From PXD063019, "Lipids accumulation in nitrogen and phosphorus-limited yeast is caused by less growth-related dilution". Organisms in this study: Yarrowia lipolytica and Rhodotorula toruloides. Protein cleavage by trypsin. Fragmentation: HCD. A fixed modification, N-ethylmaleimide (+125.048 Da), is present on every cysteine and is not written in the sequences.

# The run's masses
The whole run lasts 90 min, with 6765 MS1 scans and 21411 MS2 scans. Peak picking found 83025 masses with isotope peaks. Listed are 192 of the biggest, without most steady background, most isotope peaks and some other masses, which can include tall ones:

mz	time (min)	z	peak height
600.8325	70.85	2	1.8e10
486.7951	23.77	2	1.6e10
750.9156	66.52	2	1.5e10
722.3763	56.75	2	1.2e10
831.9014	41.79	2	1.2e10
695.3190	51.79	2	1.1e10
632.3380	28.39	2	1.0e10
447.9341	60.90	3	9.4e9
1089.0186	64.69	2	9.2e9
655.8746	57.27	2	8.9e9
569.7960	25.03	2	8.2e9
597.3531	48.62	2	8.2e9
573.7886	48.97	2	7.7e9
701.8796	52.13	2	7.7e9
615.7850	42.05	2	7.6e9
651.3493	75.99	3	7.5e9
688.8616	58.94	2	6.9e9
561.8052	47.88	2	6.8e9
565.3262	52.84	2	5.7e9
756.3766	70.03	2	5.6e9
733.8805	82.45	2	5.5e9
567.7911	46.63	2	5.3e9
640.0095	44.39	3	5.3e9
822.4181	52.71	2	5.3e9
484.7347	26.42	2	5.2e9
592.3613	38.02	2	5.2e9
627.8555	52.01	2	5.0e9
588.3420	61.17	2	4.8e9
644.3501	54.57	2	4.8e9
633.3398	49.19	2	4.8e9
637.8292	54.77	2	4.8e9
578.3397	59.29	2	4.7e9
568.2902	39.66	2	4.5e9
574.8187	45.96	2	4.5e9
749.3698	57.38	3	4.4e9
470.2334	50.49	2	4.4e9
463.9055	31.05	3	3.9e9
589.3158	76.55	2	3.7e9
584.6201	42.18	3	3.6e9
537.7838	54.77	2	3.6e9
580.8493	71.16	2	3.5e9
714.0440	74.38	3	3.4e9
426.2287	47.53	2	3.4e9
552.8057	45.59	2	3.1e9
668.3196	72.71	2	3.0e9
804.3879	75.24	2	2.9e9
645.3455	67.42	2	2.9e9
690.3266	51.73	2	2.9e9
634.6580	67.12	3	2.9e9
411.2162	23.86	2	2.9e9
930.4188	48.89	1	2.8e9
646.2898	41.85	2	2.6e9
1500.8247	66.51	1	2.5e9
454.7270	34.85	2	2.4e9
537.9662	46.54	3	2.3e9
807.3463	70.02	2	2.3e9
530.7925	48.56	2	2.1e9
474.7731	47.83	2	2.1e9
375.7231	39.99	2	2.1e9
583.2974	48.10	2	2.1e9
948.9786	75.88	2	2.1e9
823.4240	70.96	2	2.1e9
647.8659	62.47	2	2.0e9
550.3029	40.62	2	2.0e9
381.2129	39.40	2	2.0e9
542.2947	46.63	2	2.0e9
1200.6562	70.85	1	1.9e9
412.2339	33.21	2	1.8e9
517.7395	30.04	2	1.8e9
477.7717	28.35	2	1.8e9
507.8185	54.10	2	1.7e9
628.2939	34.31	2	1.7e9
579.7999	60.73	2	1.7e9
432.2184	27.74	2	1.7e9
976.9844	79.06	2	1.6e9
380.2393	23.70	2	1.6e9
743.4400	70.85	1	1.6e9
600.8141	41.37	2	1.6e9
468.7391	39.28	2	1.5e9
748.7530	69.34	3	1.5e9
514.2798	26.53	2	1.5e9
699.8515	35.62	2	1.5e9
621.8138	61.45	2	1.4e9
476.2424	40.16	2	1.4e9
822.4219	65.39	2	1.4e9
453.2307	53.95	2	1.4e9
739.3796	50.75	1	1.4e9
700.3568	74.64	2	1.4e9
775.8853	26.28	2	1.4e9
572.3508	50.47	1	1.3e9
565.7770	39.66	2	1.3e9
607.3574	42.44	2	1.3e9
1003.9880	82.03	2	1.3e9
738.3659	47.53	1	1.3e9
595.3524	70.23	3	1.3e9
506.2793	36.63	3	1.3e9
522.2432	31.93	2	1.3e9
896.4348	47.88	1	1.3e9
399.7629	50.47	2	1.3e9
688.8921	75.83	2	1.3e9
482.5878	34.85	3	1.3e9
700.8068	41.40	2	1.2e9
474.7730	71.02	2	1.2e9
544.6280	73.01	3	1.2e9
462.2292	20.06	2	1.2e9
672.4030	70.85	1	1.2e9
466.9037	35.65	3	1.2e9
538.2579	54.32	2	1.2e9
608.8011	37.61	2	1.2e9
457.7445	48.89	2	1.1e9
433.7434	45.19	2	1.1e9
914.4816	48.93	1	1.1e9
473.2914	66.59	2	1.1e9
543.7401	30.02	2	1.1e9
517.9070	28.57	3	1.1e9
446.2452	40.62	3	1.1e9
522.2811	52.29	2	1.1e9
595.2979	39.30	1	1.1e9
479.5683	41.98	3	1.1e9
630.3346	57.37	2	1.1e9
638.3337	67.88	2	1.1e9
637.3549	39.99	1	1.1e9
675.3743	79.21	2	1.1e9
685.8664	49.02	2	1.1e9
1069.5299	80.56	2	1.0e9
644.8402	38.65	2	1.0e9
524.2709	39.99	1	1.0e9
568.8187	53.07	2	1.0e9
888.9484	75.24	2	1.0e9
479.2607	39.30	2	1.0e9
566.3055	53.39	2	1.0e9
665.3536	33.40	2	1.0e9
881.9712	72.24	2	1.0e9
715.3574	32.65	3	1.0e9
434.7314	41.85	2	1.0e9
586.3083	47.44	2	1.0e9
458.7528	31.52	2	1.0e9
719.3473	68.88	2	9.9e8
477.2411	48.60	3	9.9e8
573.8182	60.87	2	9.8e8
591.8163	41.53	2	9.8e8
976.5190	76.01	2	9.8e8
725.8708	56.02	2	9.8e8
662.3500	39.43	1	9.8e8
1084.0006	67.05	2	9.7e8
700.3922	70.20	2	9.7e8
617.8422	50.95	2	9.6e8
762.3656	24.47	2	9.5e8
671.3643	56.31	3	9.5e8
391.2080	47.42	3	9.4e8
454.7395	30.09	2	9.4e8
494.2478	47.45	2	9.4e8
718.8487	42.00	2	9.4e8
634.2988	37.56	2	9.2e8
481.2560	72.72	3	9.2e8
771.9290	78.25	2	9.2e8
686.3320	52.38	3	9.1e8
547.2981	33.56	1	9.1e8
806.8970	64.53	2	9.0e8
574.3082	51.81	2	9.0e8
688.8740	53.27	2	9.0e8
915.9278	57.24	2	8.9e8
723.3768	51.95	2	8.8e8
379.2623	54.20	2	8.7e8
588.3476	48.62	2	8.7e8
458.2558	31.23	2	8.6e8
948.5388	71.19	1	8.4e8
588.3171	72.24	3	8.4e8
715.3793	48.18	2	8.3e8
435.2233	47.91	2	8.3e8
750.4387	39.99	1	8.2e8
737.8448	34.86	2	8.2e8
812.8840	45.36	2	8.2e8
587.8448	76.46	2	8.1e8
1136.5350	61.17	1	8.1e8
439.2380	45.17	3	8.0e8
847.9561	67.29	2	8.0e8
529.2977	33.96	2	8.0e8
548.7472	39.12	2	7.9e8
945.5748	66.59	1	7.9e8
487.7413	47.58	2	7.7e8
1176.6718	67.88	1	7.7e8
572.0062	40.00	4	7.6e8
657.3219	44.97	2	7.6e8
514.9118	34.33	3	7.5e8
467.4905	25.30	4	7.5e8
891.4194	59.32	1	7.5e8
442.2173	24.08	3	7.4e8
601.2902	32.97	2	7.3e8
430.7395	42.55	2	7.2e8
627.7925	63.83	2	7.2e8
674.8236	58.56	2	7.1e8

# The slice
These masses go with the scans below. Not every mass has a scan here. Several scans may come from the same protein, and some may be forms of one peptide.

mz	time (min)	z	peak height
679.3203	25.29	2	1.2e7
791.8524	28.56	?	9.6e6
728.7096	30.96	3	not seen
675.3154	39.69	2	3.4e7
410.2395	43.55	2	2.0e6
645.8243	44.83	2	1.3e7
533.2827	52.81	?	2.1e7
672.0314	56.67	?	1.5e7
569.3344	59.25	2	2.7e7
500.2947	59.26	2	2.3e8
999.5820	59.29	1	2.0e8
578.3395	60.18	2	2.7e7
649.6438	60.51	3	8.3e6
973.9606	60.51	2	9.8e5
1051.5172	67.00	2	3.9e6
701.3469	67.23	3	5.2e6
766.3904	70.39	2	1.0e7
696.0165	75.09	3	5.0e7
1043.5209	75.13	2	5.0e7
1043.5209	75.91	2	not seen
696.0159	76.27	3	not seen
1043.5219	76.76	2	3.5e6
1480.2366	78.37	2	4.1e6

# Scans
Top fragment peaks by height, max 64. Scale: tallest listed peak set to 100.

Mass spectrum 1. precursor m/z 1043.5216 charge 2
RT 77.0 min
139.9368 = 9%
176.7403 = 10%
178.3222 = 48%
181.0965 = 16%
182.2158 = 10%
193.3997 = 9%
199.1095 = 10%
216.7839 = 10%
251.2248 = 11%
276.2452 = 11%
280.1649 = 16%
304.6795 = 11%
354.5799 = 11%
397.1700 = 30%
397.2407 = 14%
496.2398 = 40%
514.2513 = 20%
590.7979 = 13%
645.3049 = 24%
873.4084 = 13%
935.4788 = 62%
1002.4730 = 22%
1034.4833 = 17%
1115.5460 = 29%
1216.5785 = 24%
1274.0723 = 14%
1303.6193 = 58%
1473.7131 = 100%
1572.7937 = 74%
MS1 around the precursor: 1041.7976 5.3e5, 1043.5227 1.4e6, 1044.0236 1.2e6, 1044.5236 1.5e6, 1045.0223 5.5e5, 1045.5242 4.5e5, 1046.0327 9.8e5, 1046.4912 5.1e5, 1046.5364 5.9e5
Best candidate: DTPTVVGLSTLEEVHETMK [99%]
Source protein: Aldo/keto reductase family-domain containing protein (FGENESH: predicted gene_9.390, A0A0K3CJT2)
Peak annotations: 181.0965 [TP-H2O internal], 199.1095 [TP internal], 397.1700 [b4-H2O], 496.2398 [b5-H2O], 514.2513 [b5], 645.3049 [y5], 873.4084 [y7], 935.4788 [y17++], 1002.4730 [y8], 1115.5460 [y9], 1216.5785 [y10], 1303.6193 [y11], 1473.7131 [y13], 1572.7937 [y14]

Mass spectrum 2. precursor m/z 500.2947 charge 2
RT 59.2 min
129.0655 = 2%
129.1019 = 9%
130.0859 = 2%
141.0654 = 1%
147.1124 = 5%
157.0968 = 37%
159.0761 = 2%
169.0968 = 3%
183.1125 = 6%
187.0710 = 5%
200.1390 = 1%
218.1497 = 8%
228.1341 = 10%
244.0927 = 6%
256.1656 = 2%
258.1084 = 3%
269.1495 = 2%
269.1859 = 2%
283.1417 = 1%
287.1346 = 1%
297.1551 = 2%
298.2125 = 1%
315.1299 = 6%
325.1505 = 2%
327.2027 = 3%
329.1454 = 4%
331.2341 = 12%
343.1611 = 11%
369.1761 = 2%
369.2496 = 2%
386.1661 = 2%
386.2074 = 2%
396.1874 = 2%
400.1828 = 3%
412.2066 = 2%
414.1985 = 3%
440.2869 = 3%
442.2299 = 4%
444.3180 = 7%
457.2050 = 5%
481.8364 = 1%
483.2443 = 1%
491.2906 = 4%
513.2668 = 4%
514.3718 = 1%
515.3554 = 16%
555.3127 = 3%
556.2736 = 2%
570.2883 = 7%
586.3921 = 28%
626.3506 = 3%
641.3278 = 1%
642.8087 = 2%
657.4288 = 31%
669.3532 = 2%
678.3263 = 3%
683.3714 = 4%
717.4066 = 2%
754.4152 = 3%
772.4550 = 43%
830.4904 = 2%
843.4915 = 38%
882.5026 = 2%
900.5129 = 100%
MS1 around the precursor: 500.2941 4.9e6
Best candidate: VGADAAAILAK [99%]
Source protein: 60S ribosomal protein l24 (Rt10032_c12g4751, A0A511KMJ6)
Peak annotations: 129.0655 [GA internal], 129.1019 [a2], 130.0859 [y1-NH3], 147.1124 [y1], 157.0968 [b2], 159.0761 [AD-CO internal], 187.0710 [AD internal], 200.1390 [a3], 218.1497 [y2], 228.1341 [b3], 244.0927 [GAD internal], 256.1656 [AAI internal], 258.1084 [ADA internal], 298.2125 [AIL internal], 315.1299 [GADA internal], 325.1505 [b4-H2O], 327.2027 [AAAI internal], 329.1454 [ADAA internal], 331.2341 [y3], 343.1611 [b4], 369.2496 [AAIL internal], 396.1874 [b5-H2O], 414.1985 [b5], 444.3180 [y4], 491.2906 [prec-H2O++], 515.3554 [y5], 556.2736 [b7], 586.3921 [y6], 657.4288 [y7], 669.3532 [b8], 772.4550 [y8], 843.4915 [y9], 882.5026 [y10-H2O], 900.5129 [y10]

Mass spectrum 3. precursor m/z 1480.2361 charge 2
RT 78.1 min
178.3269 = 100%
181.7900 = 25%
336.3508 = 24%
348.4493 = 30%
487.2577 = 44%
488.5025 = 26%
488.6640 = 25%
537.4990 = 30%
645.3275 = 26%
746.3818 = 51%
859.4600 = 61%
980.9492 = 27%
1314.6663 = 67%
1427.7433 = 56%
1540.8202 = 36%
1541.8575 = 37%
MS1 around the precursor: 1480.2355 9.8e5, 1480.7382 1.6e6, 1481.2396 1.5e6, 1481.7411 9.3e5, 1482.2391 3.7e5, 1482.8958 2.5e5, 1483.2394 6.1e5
Best candidate: VGGTIDDTELM[Oxidation]DGVLLNQNVITSAGGPTR [90%]
Source protein: T-complex protein 1 subunit delta (FGENESH: predicted gene_7.144, A0A0K3CG38)
Peak annotations: 487.2577 [y5], 645.3275 [y7], 746.3818 [y8], 859.4600 [y9], 1314.6663 [y13], 1427.7433 [y14], 1540.8202 [y15]

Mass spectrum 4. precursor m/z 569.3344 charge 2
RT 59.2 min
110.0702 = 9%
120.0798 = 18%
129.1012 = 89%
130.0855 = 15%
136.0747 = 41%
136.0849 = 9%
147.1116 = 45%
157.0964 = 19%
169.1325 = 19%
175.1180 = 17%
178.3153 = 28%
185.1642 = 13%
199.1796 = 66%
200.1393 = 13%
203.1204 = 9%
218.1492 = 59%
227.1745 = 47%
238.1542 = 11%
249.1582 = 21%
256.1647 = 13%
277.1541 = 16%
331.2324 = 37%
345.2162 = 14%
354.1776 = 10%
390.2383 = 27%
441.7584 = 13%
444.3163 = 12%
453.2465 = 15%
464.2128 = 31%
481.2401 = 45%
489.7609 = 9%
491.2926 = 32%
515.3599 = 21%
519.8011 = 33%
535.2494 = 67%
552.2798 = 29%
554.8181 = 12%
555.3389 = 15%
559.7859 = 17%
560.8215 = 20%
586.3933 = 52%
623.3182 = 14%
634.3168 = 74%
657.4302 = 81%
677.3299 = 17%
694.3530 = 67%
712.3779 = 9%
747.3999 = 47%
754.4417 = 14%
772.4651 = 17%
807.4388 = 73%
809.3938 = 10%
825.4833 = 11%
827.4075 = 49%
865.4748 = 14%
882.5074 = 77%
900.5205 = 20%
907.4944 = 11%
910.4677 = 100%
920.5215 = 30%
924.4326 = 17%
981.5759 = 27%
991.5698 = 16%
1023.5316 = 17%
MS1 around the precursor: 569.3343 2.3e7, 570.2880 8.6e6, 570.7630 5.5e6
Against scan 2, the neutral mass is about 138.08 Da heavier. The two peak together, so the shorter may have broken off the longer in the ion source. The peaks in common include that scan's y1, y2, y3, y4, y5, y6 and y7. Shifted by that mass: that scan's b4 to 481.2401 (b6 here), b5 to 552.2798 (b7 here), b7 to 694.3530 (b9 here), b8 to 807.4388 (b10 here), y9 to 981.5759 (y11 here).
Best candidate: GVVGAD[Dehydrated]AAAILAK [90%]
Source protein: 60S ribosomal protein l24 (Rt10032_c12g4751, A0A511KMJ6)
Peak annotations: 129.1012 [a2], 130.0855 [y1-NH3], 147.1116 [y1], 157.0964 [b2], 199.1796 [IL-CO internal], 200.1393 [y2-H2O], 218.1492 [y2], 227.1745 [IL internal], 238.1542 [b3-H2O], 256.1647 [b3], 331.2324 [y3], 441.7584 [y10++], 444.3163 [y4], 453.2465 [a6], 481.2401 [b6], 491.2926 [y11++], 515.3599 [y5], 552.2798 [b7], 560.8215 [prec-NH3++], 586.3933 [y6], 623.3182 [b8], 657.4302 [y7], 694.3530 [b9], 754.4417 [y8], 807.4388 [b10], 825.4833 [y9], 865.4748 [y10-NH3], 882.5074 [y10], 920.5215 [b11], 981.5759 [y11], 991.5698 [b12]

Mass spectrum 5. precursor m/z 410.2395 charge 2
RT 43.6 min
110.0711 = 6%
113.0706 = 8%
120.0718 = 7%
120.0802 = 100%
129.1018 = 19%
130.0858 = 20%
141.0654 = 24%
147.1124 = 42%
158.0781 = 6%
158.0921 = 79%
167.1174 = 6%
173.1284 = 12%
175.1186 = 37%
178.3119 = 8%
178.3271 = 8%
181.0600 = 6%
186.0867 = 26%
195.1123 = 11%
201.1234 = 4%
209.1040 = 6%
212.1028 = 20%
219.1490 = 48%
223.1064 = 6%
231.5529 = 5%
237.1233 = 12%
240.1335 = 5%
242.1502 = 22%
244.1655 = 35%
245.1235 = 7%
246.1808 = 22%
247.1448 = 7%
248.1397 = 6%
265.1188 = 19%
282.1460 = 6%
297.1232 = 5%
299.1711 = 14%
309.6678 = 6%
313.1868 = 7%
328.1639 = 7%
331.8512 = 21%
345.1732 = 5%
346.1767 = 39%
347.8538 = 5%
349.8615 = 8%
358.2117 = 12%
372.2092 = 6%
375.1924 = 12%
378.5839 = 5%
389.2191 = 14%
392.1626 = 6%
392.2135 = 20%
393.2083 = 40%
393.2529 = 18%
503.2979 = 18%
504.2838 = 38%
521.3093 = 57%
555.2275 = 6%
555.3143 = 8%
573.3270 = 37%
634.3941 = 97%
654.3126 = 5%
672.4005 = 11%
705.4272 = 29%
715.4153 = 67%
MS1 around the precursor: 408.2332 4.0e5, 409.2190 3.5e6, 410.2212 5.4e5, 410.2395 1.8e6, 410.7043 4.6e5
Best candidate: NALQFVK [95%]
Source protein: Afadin-and alpha-actinin-Binding-domain containing protein (AAT19DRAFT_12212, A0A2T0AFN2)
Peak annotations: 120.0802 [immonium F], 129.1018 [y1-H2O], 130.0858 [y1-NH3], 147.1124 [y1], 158.0921 [a2], 186.0867 [b2], 219.1490 [FV-CO internal], 242.1502 [LQ internal], 246.1808 [y2], 247.1448 [FV internal], 282.1460 [b3-NH3], 299.1711 [b3], 313.1868 [ALQ internal], 389.2191 [LQF internal], 393.2529 [y3], 503.2979 [y4-H2O], 504.2838 [y4-NH3], 521.3093 [y4], 634.3941 [y5], 705.4272 [y6]

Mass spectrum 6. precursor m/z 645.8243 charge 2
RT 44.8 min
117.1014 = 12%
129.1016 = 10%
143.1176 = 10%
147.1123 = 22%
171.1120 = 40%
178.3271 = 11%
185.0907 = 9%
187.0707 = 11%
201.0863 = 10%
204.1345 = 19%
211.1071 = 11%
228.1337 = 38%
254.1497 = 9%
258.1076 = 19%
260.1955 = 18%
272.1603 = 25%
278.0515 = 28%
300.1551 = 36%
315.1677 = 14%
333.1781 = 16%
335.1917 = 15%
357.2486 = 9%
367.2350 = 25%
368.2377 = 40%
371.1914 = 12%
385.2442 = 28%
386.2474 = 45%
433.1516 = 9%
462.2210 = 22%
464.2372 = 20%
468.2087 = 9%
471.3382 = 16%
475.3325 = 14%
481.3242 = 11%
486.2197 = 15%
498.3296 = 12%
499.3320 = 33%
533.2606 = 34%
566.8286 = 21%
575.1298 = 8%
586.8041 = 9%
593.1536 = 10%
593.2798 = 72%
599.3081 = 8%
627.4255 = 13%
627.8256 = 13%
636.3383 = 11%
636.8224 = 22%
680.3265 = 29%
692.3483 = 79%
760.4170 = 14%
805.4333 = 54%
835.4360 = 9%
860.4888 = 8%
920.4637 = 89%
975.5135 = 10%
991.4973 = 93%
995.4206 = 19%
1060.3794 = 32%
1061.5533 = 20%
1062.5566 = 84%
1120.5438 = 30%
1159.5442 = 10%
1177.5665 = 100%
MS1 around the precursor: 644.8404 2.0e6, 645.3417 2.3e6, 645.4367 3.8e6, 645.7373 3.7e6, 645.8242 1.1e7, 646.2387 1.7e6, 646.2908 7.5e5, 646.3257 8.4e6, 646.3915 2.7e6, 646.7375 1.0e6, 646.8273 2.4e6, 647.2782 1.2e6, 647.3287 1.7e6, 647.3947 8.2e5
Best candidate: LGEADLVEETSK [50%] or LGEADIVEETSK [50%]
Mass alone cannot separate the I and L versions.
Source protein: T-complex protein 1 subunit delta (FGENESH: predicted gene_7.144, A0A0K3CG38)
Peak annotations for the first candidate: 129.1016 [y1-H2O], 143.1176 [a2], 147.1123 [y1], 171.1120 [b2], 187.0707 [GE internal], 201.0863 [EA internal], 258.1076 [GEA internal], 272.1603 [a3], 300.1551 [b3], 335.1917 [y3], 371.1914 [b4], 464.2372 [y4], 468.2087 [b5-H2O], 486.2197 [b5], 593.2798 [y5], 599.3081 [b6], 636.8224 [prec-H2O++], 692.3483 [y6], 805.4333 [y7], 920.4637 [y8], 991.4973 [y9], 1120.5438 [y10], 1159.5442 [y11-H2O], 1177.5665 [y11]

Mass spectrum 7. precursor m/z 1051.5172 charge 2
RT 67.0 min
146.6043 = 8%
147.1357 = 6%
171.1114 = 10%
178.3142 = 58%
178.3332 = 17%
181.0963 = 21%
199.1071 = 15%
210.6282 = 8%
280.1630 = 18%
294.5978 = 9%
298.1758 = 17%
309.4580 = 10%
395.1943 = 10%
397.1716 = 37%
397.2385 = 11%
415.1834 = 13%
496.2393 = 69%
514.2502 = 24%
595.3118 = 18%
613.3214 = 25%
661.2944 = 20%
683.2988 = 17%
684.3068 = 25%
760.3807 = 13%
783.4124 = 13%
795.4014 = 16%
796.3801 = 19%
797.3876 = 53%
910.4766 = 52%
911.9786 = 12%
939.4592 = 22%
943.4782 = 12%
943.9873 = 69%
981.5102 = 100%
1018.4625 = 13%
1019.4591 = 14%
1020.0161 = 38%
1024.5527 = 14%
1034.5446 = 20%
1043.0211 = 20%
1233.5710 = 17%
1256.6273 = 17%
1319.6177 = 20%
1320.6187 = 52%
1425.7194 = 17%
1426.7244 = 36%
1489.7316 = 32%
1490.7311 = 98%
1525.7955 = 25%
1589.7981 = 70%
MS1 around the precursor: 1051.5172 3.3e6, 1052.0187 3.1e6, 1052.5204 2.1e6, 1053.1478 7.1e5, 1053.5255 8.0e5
Relative to scan 1, the neutral mass is about 15.99 Da heavier. Shared peaks include that scan's b5. Moved by the same mass, divided by the ion's charge: scan 1's y5 to 661.2944, y8 to 1018.4625, y11 to 1319.6177, y13 to 1489.7316, y17++ to 943.4782.
Best candidate: DTPTVVGLSTLEEVHETM[Oxidation]K [99%]
Source protein: Aldo/keto reductase family-domain containing protein (FGENESH: predicted gene_9.390, A0A0K3CJT2)
Peak annotations: 298.1758 [PTV internal], 395.1943 [y3], 397.1716 [b4-H2O], 415.1834 [b4], 496.2393 [b5-H2O], 514.2502 [b5], 595.3118 [b6-H2O], 613.3214 [b6], 661.2944 [y5], 760.3807 [y6], 783.4124 [b8], 943.4782 [y17++], 1018.4625 [y8], 1019.4591 [y8 iso1], 1043.0211 [prec-NH3++], 1319.6177 [y11], 1425.7194 [y13-CH4SO], 1489.7316 [y13]

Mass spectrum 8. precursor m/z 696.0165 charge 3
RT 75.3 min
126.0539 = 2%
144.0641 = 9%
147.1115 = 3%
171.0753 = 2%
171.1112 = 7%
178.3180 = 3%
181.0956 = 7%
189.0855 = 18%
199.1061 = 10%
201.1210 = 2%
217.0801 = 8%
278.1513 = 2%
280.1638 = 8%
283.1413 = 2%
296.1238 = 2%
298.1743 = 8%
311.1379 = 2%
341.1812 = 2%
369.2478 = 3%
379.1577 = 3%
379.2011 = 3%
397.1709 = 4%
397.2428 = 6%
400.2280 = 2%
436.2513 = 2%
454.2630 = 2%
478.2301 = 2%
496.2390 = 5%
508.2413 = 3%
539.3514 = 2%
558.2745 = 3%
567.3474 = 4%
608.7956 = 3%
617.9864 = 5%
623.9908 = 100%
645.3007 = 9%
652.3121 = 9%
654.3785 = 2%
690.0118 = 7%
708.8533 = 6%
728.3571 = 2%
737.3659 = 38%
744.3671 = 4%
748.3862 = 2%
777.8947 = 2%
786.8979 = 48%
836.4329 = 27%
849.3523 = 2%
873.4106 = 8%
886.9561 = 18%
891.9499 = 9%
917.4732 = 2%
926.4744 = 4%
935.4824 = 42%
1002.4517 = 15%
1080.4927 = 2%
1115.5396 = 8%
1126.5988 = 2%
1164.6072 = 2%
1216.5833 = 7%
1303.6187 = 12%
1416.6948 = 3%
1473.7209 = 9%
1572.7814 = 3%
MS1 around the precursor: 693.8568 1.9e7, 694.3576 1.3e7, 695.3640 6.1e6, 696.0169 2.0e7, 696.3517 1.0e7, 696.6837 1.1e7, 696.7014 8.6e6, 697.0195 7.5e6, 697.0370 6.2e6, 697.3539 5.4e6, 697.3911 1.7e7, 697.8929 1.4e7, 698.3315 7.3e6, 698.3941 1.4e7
Same neutral mass as scan 1, at another charge, but 2 min earlier. Shared peaks include that scan's y7, y8, y9, y10, y11, y13, y14 and y17++.
Best candidate: DTPTVVGLSTLEEVHETMK [99%]
Source protein: Aldo/keto reductase family-domain containing protein (FGENESH: predicted gene_9.390, A0A0K3CJT2)
Peak annotations: 147.1115 [y1], 171.1112 [GL internal], 181.0956 [y3-H2O++], 189.0855 [a2], 199.1061 [TP internal], 201.1210 [TV internal], 217.0801 [b2], 278.1513 [y2], 280.1638 [PTV-H2O internal], 296.1238 [b3-H2O], 298.1743 [PTV internal], 369.2478 [VVGL internal], 379.2011 [y3], 397.1709 [b4-H2O], 397.2428 [PTVV internal], 454.2630 [PTVVG internal], 496.2390 [b5-H2O], 508.2413 [y4], 558.2745 [y9++], 567.3474 [PTVVGL internal], 608.7956 [y10++], 623.9908 [y17+++], 645.3007 [y5], 652.3121 [y11++], 690.0118 [prec-H2O+++], 708.8533 [y12++], 728.3571 [y13-H2O++], 737.3659 [y13++], 744.3671 [y6], 777.8947 [y14-H2O++], 786.8979 [y14++], 836.4329 [y15++], 873.4106 [y7], 886.9561 [y16++], 926.4744 [y17-H2O++], 935.4824 [y17++], 1002.4517 [y8], 1115.5396 [y9], 1216.5833 [y10], 1303.6187 [y11], 1416.6948 [y12], 1473.7209 [y13], 1572.7814 [y14]

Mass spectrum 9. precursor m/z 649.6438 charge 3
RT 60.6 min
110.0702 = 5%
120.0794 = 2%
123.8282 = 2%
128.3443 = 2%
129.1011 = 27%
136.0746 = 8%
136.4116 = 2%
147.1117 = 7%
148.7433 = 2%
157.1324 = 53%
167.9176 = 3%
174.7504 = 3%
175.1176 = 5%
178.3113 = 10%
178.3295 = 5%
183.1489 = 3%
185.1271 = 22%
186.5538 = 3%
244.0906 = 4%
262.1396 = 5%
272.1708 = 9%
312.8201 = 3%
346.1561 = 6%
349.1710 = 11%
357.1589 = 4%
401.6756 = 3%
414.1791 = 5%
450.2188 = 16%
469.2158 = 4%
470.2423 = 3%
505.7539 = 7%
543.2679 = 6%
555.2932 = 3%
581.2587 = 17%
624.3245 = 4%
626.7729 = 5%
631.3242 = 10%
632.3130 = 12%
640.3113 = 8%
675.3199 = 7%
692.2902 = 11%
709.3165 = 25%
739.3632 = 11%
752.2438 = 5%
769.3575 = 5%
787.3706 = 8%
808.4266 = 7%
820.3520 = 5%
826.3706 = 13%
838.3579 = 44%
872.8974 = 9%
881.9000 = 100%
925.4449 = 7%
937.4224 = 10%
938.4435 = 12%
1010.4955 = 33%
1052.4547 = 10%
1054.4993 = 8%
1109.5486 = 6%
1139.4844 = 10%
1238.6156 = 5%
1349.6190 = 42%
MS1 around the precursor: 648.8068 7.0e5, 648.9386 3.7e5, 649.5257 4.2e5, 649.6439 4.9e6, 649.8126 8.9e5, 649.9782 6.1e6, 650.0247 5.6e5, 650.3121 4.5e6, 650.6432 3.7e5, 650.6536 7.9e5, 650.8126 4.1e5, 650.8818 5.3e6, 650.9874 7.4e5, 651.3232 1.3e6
Best candidate: ALGCKPISDVEQMTSDK [99%]
Source protein: T-complex protein 1 subunit delta (FGENESH: predicted gene_7.144, A0A0K3CG38)
Peak annotations: 129.1011 [y1-H2O], 147.1117 [y1], 157.1324 [a2], 185.1271 [b2], 262.1396 [y2], 346.1561 [y6-H2O++], 349.1710 [y3], 357.1589 [CK internal], 414.1791 [GCK internal], 450.2188 [y4], 469.2158 [y8++], 505.7539 [b9++], 555.2932 [b10++], 581.2587 [y5], 675.3199 [y12++], 692.2902 [y6-NH3], 709.3165 [y6], 739.3632 [y13++], 808.4266 [b7], 820.3520 [y7-H2O], 838.3579 [y7], 872.8974 [y15-H2O++], 881.9000 [y15++], 937.4224 [y8], 938.4435 [y16++], 1010.4955 [b9], 1052.4547 [y9], 1139.4844 [y10], 1238.6156 [b11], 1349.6190 [y12]

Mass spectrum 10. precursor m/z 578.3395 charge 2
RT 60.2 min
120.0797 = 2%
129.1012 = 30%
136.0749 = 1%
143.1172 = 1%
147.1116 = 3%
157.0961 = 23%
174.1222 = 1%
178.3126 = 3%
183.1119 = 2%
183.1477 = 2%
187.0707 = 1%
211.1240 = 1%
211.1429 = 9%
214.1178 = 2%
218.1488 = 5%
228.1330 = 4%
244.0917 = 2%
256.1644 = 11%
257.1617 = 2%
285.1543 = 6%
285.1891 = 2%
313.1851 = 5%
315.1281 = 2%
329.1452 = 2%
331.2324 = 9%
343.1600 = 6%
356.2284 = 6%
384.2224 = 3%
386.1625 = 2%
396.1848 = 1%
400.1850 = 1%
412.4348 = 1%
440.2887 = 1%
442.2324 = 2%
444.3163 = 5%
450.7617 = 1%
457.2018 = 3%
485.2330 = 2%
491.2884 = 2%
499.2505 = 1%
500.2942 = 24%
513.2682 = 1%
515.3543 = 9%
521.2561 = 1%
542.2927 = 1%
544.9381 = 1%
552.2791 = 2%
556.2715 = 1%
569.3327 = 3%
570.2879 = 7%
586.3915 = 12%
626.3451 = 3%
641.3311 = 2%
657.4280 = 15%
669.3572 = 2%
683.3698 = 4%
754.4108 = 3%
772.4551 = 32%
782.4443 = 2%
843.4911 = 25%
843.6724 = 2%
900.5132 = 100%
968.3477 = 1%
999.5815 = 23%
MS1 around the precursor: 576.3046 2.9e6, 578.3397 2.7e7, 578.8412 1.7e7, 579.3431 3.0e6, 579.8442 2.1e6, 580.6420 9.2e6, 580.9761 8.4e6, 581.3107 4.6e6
Against scan 4, the neutral mass is about 18.01 Da heavier. Recurring here: that scan's b3, y1, y2, y3, y4, y5, y6 and y7. Shifted by that mass: that scan's b6 to 499.2505, b7 to 570.2879, b8 to 641.3311, y8 to 772.4551, y9 to 843.4911.
Best candidate: GVVGADAAAILAK [99%]
Source protein: 60S ribosomal protein l24 (Rt10032_c12g4751, A0A511KMJ6)
Peak annotations: 129.1012 [a2], 147.1116 [y1], 157.0961 [b2], 187.0707 [AD internal], 214.1178 [AAA internal], 218.1488 [y2], 228.1330 [VGA internal], 244.0917 [GAD internal], 256.1644 [b3], 285.1891 [y6-NH3++], 313.1851 [b4], 315.1281 [GADA internal], 329.1452 [ADAA internal], 331.2324 [y3], 343.1600 [VGAD internal], 356.2284 [a5], 384.2224 [b5], 444.3163 [y4], 450.7617 [y10++], 491.2884 [y11-H2O++], 499.2505 [b6], 500.2942 [y11++], 515.3543 [y5], 542.2927 [a7], 552.2791 [b7-H2O], 569.3327 [prec-H2O++], 570.2879 [b7], 586.3915 [y6], 641.3311 [b8], 657.4280 [y7], 772.4551 [y8], 843.4911 [y9], 900.5132 [y10], 999.5815 [y11]

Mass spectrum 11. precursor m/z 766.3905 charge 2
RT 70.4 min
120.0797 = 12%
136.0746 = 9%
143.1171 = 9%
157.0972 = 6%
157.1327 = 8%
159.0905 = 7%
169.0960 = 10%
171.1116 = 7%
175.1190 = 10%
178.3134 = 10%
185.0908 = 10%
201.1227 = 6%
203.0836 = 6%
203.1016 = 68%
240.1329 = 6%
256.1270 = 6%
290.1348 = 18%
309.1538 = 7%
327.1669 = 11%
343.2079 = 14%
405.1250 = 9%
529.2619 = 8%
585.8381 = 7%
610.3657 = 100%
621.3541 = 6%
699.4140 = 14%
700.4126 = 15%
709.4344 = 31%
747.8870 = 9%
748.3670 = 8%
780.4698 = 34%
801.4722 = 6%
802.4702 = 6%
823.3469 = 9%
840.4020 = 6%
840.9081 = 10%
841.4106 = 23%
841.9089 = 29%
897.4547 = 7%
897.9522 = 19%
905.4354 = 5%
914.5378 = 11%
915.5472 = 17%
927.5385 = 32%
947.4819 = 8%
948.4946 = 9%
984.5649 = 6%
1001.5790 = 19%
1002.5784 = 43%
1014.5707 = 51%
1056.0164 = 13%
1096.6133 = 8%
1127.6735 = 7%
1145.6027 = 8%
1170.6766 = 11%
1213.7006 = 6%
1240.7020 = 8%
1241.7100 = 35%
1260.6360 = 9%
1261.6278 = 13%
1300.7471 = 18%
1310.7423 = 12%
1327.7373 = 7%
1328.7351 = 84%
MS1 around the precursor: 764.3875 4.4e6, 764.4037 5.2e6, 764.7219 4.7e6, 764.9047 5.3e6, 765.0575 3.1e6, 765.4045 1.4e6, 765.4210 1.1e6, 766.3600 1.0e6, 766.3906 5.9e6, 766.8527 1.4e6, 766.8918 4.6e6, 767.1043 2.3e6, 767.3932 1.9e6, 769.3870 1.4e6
Best candidate: DSSDLSFAVPAVPAR [99%]
Source protein: BY PROTMAP: gi|472583262|gb|EMS20905.1| deoxyribonuclease V [Rhodosporidium toruloides NP11] gi|647401821|emb|CDR48176.1| RHTO0S16e02872g1_1 [Rhodosporidium toruloides] (FGENESH: predicted gene_2.212, A0A0K3C967)
Peak annotations: 120.0797 [immonium F], 175.1190 [y1], 343.2079 [y3], 405.1250 [b4], 610.3657 [y6], 709.4344 [y7], 780.4698 [y8], 823.3469 [b8], 927.5385 [y9], 1014.5707 [y10]

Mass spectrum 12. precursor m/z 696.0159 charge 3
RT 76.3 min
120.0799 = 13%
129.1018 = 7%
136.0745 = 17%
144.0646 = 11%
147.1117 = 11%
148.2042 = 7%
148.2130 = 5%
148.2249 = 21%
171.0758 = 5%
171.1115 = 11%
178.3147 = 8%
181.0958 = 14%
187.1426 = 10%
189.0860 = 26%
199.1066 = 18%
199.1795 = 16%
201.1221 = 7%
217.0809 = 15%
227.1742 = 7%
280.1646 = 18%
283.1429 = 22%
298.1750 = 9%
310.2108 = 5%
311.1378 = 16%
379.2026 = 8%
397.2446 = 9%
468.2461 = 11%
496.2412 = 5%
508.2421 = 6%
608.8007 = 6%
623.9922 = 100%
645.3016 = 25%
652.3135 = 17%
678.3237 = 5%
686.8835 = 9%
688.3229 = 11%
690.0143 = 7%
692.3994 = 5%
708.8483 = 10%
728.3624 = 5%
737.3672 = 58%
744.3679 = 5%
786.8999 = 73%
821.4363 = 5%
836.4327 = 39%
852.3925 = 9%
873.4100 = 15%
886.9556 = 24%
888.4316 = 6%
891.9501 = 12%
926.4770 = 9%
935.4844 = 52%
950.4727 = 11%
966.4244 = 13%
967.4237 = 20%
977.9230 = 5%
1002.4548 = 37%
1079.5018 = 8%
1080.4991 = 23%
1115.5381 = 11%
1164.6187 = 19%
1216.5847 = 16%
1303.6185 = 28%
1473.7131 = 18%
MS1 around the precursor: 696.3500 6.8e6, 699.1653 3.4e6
The same precursor as scan 8. Shared peaks include that scan's y12++, y13, y13++, y14++, y15++, y16++, y17++ and y17+++.
Best candidate: DTPTVVGLSTLEEVHETMK [99%]
Source protein: Aldo/keto reductase family-domain containing protein (FGENESH: predicted gene_9.390, A0A0K3CJT2)
Peak annotations: 129.1018 [y1-H2O], 147.1117 [y1], 171.1115 [GL internal], 181.0958 [y3-H2O++], 189.0860 [a2], 199.1066 [TP internal], 201.1221 [TV internal], 217.0809 [b2], 280.1646 [PTV-H2O internal], 298.1750 [PTV internal], 379.2026 [y3], 397.2446 [PTVV internal], 496.2412 [b5-H2O], 508.2421 [y4], 608.8007 [y10++], 623.9922 [y17+++], 645.3016 [y5], 652.3135 [y11++], 690.0143 [prec-H2O+++], 708.8483 [y12++], 728.3624 [y13-H2O++], 737.3672 [y13++], 744.3679 [y6], 786.8999 [y14++], 836.4327 [y15++], 873.4100 [y7], 886.9556 [y16++], 926.4770 [y17-H2O++], 935.4844 [y17++], 1002.4548 [y8], 1115.5381 [y9], 1216.5847 [y10], 1303.6185 [y11], 1473.7131 [y13]

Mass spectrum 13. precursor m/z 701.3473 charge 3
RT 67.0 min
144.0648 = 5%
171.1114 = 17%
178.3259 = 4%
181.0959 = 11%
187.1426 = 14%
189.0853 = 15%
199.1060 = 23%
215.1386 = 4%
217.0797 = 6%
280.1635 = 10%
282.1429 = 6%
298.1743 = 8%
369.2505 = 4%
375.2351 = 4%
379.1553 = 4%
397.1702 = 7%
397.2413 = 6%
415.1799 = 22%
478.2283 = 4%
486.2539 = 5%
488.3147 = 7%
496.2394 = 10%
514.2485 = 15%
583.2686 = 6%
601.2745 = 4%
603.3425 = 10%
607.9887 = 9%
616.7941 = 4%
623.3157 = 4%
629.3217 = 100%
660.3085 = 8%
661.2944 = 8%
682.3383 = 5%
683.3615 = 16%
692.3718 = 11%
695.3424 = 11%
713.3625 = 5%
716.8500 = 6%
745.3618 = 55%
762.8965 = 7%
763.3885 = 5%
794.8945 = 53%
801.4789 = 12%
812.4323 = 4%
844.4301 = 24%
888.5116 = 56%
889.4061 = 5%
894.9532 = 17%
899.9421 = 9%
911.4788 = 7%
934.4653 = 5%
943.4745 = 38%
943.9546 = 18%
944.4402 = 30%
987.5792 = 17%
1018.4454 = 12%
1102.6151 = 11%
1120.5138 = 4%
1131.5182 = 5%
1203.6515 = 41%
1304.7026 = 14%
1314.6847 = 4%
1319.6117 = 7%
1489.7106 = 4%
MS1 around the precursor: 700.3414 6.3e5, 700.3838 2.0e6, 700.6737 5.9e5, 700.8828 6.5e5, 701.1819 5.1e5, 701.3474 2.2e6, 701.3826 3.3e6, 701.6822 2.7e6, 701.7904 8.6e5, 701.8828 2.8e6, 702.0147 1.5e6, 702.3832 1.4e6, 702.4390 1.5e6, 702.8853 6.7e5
Same neutral mass as scan 7, at another charge and at about the same time. The peaks in common include that scan's b4, b5, y5, y8, y11, y13 and y17++.
Best candidate: DTPTVVGLSTLEEVHETM[Oxidation]K [99%]
Source protein: Aldo/keto reductase family-domain containing protein (FGENESH: predicted gene_9.390, A0A0K3CJT2)
Peak annotations: 189.0853 [a2], 217.0797 [b2], 280.1635 [PTV-H2O internal], 298.1743 [PTV internal], 369.2505 [VVGL internal], 397.1702 [b4-H2O], 397.2413 [PTVV internal], 415.1799 [b4], 486.2539 [a5], 496.2394 [b5-H2O], 514.2485 [b5], 616.7941 [y10++], 629.3217 [y17+++], 660.3085 [y11++], 661.2944 [y5], 695.3424 [prec-H2O+++], 713.3625 [y13-CH4SO++], 716.8500 [y12++], 745.3618 [y13++], 762.8965 [y14-CH4SO++], 794.8945 [y14++], 812.4323 [y15-CH4SO++], 844.4301 [y15++], 889.4061 [y7], 894.9532 [y16++], 911.4788 [y17-CH4SO++], 934.4653 [y17-H2O++], 943.4745 [y17++], 1018.4454 [y8], 1131.5182 [y9], 1319.6117 [y11], 1489.7106 [y13]

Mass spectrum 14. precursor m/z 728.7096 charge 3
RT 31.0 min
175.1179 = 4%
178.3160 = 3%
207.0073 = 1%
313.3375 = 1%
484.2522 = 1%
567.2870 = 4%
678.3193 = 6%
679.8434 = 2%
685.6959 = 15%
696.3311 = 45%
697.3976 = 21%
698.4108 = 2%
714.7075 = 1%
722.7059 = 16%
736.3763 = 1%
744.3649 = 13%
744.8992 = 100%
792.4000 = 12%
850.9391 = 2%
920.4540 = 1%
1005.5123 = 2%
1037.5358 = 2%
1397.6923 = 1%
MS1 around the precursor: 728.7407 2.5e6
Best candidate: EPTRPDPPTRPQDPSPAAVR [90%]
Source protein: XRRM domain-containing protein (FGENESH: predicted gene_15.67, A0A0K3CR33)
Peak annotations: 175.1179 [y1], 484.2522 [b4], 567.2870 [PTRPD internal], 678.3193 [b6-H2O], 685.6959 [y19+++], 696.3311 [b6], 697.3976 [y7], 722.7059 [prec-H2O+++], 744.3649 [b13++], 744.8992 [y14++], 850.9391 [y16++], 920.4540 [b17++], 1005.5123 [b19++], 1037.5358 [y10]

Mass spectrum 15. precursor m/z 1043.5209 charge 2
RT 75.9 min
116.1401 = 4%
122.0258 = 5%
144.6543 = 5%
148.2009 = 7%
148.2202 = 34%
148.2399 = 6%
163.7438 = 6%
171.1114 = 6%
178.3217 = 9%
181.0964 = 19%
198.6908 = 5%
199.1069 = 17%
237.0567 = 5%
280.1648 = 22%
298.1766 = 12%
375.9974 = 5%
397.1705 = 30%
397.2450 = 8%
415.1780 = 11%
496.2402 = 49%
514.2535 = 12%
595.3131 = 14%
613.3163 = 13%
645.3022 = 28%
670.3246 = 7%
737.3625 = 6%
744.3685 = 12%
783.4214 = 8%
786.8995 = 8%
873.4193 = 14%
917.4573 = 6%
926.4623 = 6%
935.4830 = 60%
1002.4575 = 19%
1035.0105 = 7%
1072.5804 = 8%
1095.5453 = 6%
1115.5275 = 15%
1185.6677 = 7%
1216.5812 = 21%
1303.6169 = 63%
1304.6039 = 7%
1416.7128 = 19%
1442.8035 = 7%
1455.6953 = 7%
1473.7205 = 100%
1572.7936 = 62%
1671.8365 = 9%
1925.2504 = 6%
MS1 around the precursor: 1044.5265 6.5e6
The same neutral mass as scan 8, at another charge. Shared peaks include that scan's y10, y11, y12, y13, y13++, y14, y14++ and y17++.
Best candidate: DTPTVVGLSTLEEVHETMK [99%]
Source protein: Aldo/keto reductase family-domain containing protein (FGENESH: predicted gene_9.390, A0A0K3CJT2)
Peak annotations: 171.1114 [GL internal], 181.0964 [TP-H2O internal], 199.1069 [TP internal], 280.1648 [PTV-H2O internal], 298.1766 [PTV internal], 397.1705 [b4-H2O], 397.2450 [PTVV internal], 415.1780 [b4], 496.2402 [b5-H2O], 514.2535 [b5], 595.3131 [b6-H2O], 613.3163 [b6], 645.3022 [y5], 737.3625 [y13++], 744.3685 [y6], 783.4214 [b8], 786.8995 [y14++], 873.4193 [y7], 926.4623 [y17-H2O++], 935.4830 [y17++], 1002.4575 [y8], 1035.0105 [prec-NH3++], 1115.5275 [y9], 1216.5812 [y10], 1303.6169 [y11], 1416.7128 [y12], 1455.6953 [y13-H2O], 1473.7205 [y13], 1572.7936 [y14], 1671.8365 [y15]

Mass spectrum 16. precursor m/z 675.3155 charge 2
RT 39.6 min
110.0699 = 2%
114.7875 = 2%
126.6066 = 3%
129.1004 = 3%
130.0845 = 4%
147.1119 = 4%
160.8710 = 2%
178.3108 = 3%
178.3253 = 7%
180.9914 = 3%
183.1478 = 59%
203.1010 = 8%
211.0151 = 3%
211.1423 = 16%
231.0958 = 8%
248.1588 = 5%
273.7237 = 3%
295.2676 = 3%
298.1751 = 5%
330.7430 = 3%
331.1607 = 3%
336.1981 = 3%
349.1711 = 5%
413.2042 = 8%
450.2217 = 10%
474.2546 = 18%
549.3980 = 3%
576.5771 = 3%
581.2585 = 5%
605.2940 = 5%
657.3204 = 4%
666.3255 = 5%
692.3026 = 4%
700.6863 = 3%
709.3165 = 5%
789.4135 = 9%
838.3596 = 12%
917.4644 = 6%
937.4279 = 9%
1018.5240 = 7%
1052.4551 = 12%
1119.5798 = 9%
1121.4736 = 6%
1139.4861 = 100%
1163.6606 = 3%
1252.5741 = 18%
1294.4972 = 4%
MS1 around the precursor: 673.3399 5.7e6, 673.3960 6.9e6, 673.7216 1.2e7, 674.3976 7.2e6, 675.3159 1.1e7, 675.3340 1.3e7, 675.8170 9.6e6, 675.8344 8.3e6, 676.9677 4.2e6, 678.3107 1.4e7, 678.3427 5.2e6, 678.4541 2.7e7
Compared with scan 9, this peptide measures about 597.29 Da lighter. The peaks in common include scan 9's y3, y4, y5, y6, y7, y8, y9 and y10. Shifted by that mass: scan 9's b9 to 413.2042 (b4 here).
Best candidate: PISDVEQMTSDK [99%]
Source protein: T-complex protein 1 subunit delta (FGENESH: predicted gene_7.144, A0A0K3CG38)
Peak annotations: 129.1004 [y1-H2O], 130.0845 [y1-NH3], 147.1119 [y1], 183.1478 [a2], 211.1423 [b2], 298.1751 [b3], 331.1607 [y3-H2O], 349.1711 [y3], 413.2042 [b4], 450.2217 [y4], 581.2585 [y5], 709.3165 [y6], 838.3596 [y7], 937.4279 [y8], 1052.4551 [y9], 1121.4736 [y10-H2O], 1139.4861 [y10], 1252.5741 [y11]

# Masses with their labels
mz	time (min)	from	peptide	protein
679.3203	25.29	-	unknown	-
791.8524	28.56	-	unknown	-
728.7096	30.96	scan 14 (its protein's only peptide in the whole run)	EPTRPDPPTRPQDPSPAAVR	XRRM domain-containing protein (A0A0K3CR33) (rests on one peptide)
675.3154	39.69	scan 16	PISDVEQMTSDK	T-complex protein 1 subunit delta (A0A0K3CG38)
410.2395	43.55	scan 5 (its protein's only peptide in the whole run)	NALQFVK	Afadin-and alpha-actinin-Binding-domain containing protein (A0A2T0AFN2) (rests on one peptide)
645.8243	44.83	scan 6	LGEADLVEETSK (I or L uncertain)	T-complex protein 1 subunit delta (A0A0K3CG38)
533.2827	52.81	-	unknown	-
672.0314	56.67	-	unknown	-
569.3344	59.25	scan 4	GVVGAD[Dehydrated]AAAILAK	60S ribosomal protein l24 (A0A511KMJ6)
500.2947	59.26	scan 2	VGADAAAILAK	60S ribosomal protein l24 (A0A511KMJ6)
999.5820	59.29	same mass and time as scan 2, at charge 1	VGADAAAILAK	60S ribosomal protein l24 (A0A511KMJ6)
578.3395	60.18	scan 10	GVVGADAAAILAK	60S ribosomal protein l24 (A0A511KMJ6)
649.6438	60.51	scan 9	ALGCKPISDVEQMTSDK	T-complex protein 1 subunit delta (A0A0K3CG38)
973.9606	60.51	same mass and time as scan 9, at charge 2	ALGCKPISDVEQMTSDK	T-complex protein 1 subunit delta (A0A0K3CG38)
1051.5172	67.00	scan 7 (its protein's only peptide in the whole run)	DTPTVVGLSTLEEVHETM[Oxidation]K	Aldo/keto reductase family-domain containing protein (A0A0K3CJT2) (rests on one peptide)
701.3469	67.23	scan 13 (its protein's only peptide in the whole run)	DTPTVVGLSTLEEVHETM[Oxidation]K	Aldo/keto reductase family-domain containing protein (A0A0K3CJT2) (rests on one peptide)
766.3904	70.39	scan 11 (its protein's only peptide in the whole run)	DSSDLSFAVPAVPAR	BY PROTMAP: gi|472583262|gb|EMS20905.1| deoxyribonuclease V [Rhodosporidium toruloides NP11] gi|647401821|emb|CDR48176.1| RHTO0S16e02872g1_1 [Rhodosporidium toruloides] (A0A0K3C967) (rests on one peptide)
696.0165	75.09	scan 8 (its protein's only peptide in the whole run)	DTPTVVGLSTLEEVHETMK	Aldo/keto reductase family-domain containing protein (A0A0K3CJT2) (rests on one peptide)
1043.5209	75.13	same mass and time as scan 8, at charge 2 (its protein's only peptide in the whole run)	DTPTVVGLSTLEEVHETMK	Aldo/keto reductase family-domain containing protein (A0A0K3CJT2) (rests on one peptide)
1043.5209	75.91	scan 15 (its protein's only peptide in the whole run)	DTPTVVGLSTLEEVHETMK	Aldo/keto reductase family-domain containing protein (A0A0K3CJT2) (rests on one peptide)
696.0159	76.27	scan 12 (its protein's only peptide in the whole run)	DTPTVVGLSTLEEVHETMK	Aldo/keto reductase family-domain containing protein (A0A0K3CJT2) (rests on one peptide)
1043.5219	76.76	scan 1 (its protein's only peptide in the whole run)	DTPTVVGLSTLEEVHETMK	Aldo/keto reductase family-domain containing protein (A0A0K3CJT2) (rests on one peptide)
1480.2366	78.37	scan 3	VGGTIDDTELM[Oxidation]DGVLLNQNVITSAGGPTR	T-complex protein 1 subunit delta (A0A0K3CG38)

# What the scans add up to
- Scans 2, 4 and 10: 2 peptides of 60S ribosomal protein l24 (Rt10032_c12g4751, A0A511KMJ6). These scans cover residues 81-93 of its 151 residues.
- Scans 3, 6, 9 and 16: 4 peptides of T-complex protein 1 subunit delta (FGENESH: predicted gene_7.144, A0A0K3CG38). These scans cover residues 212-240 and 339-367 of its 539 residues.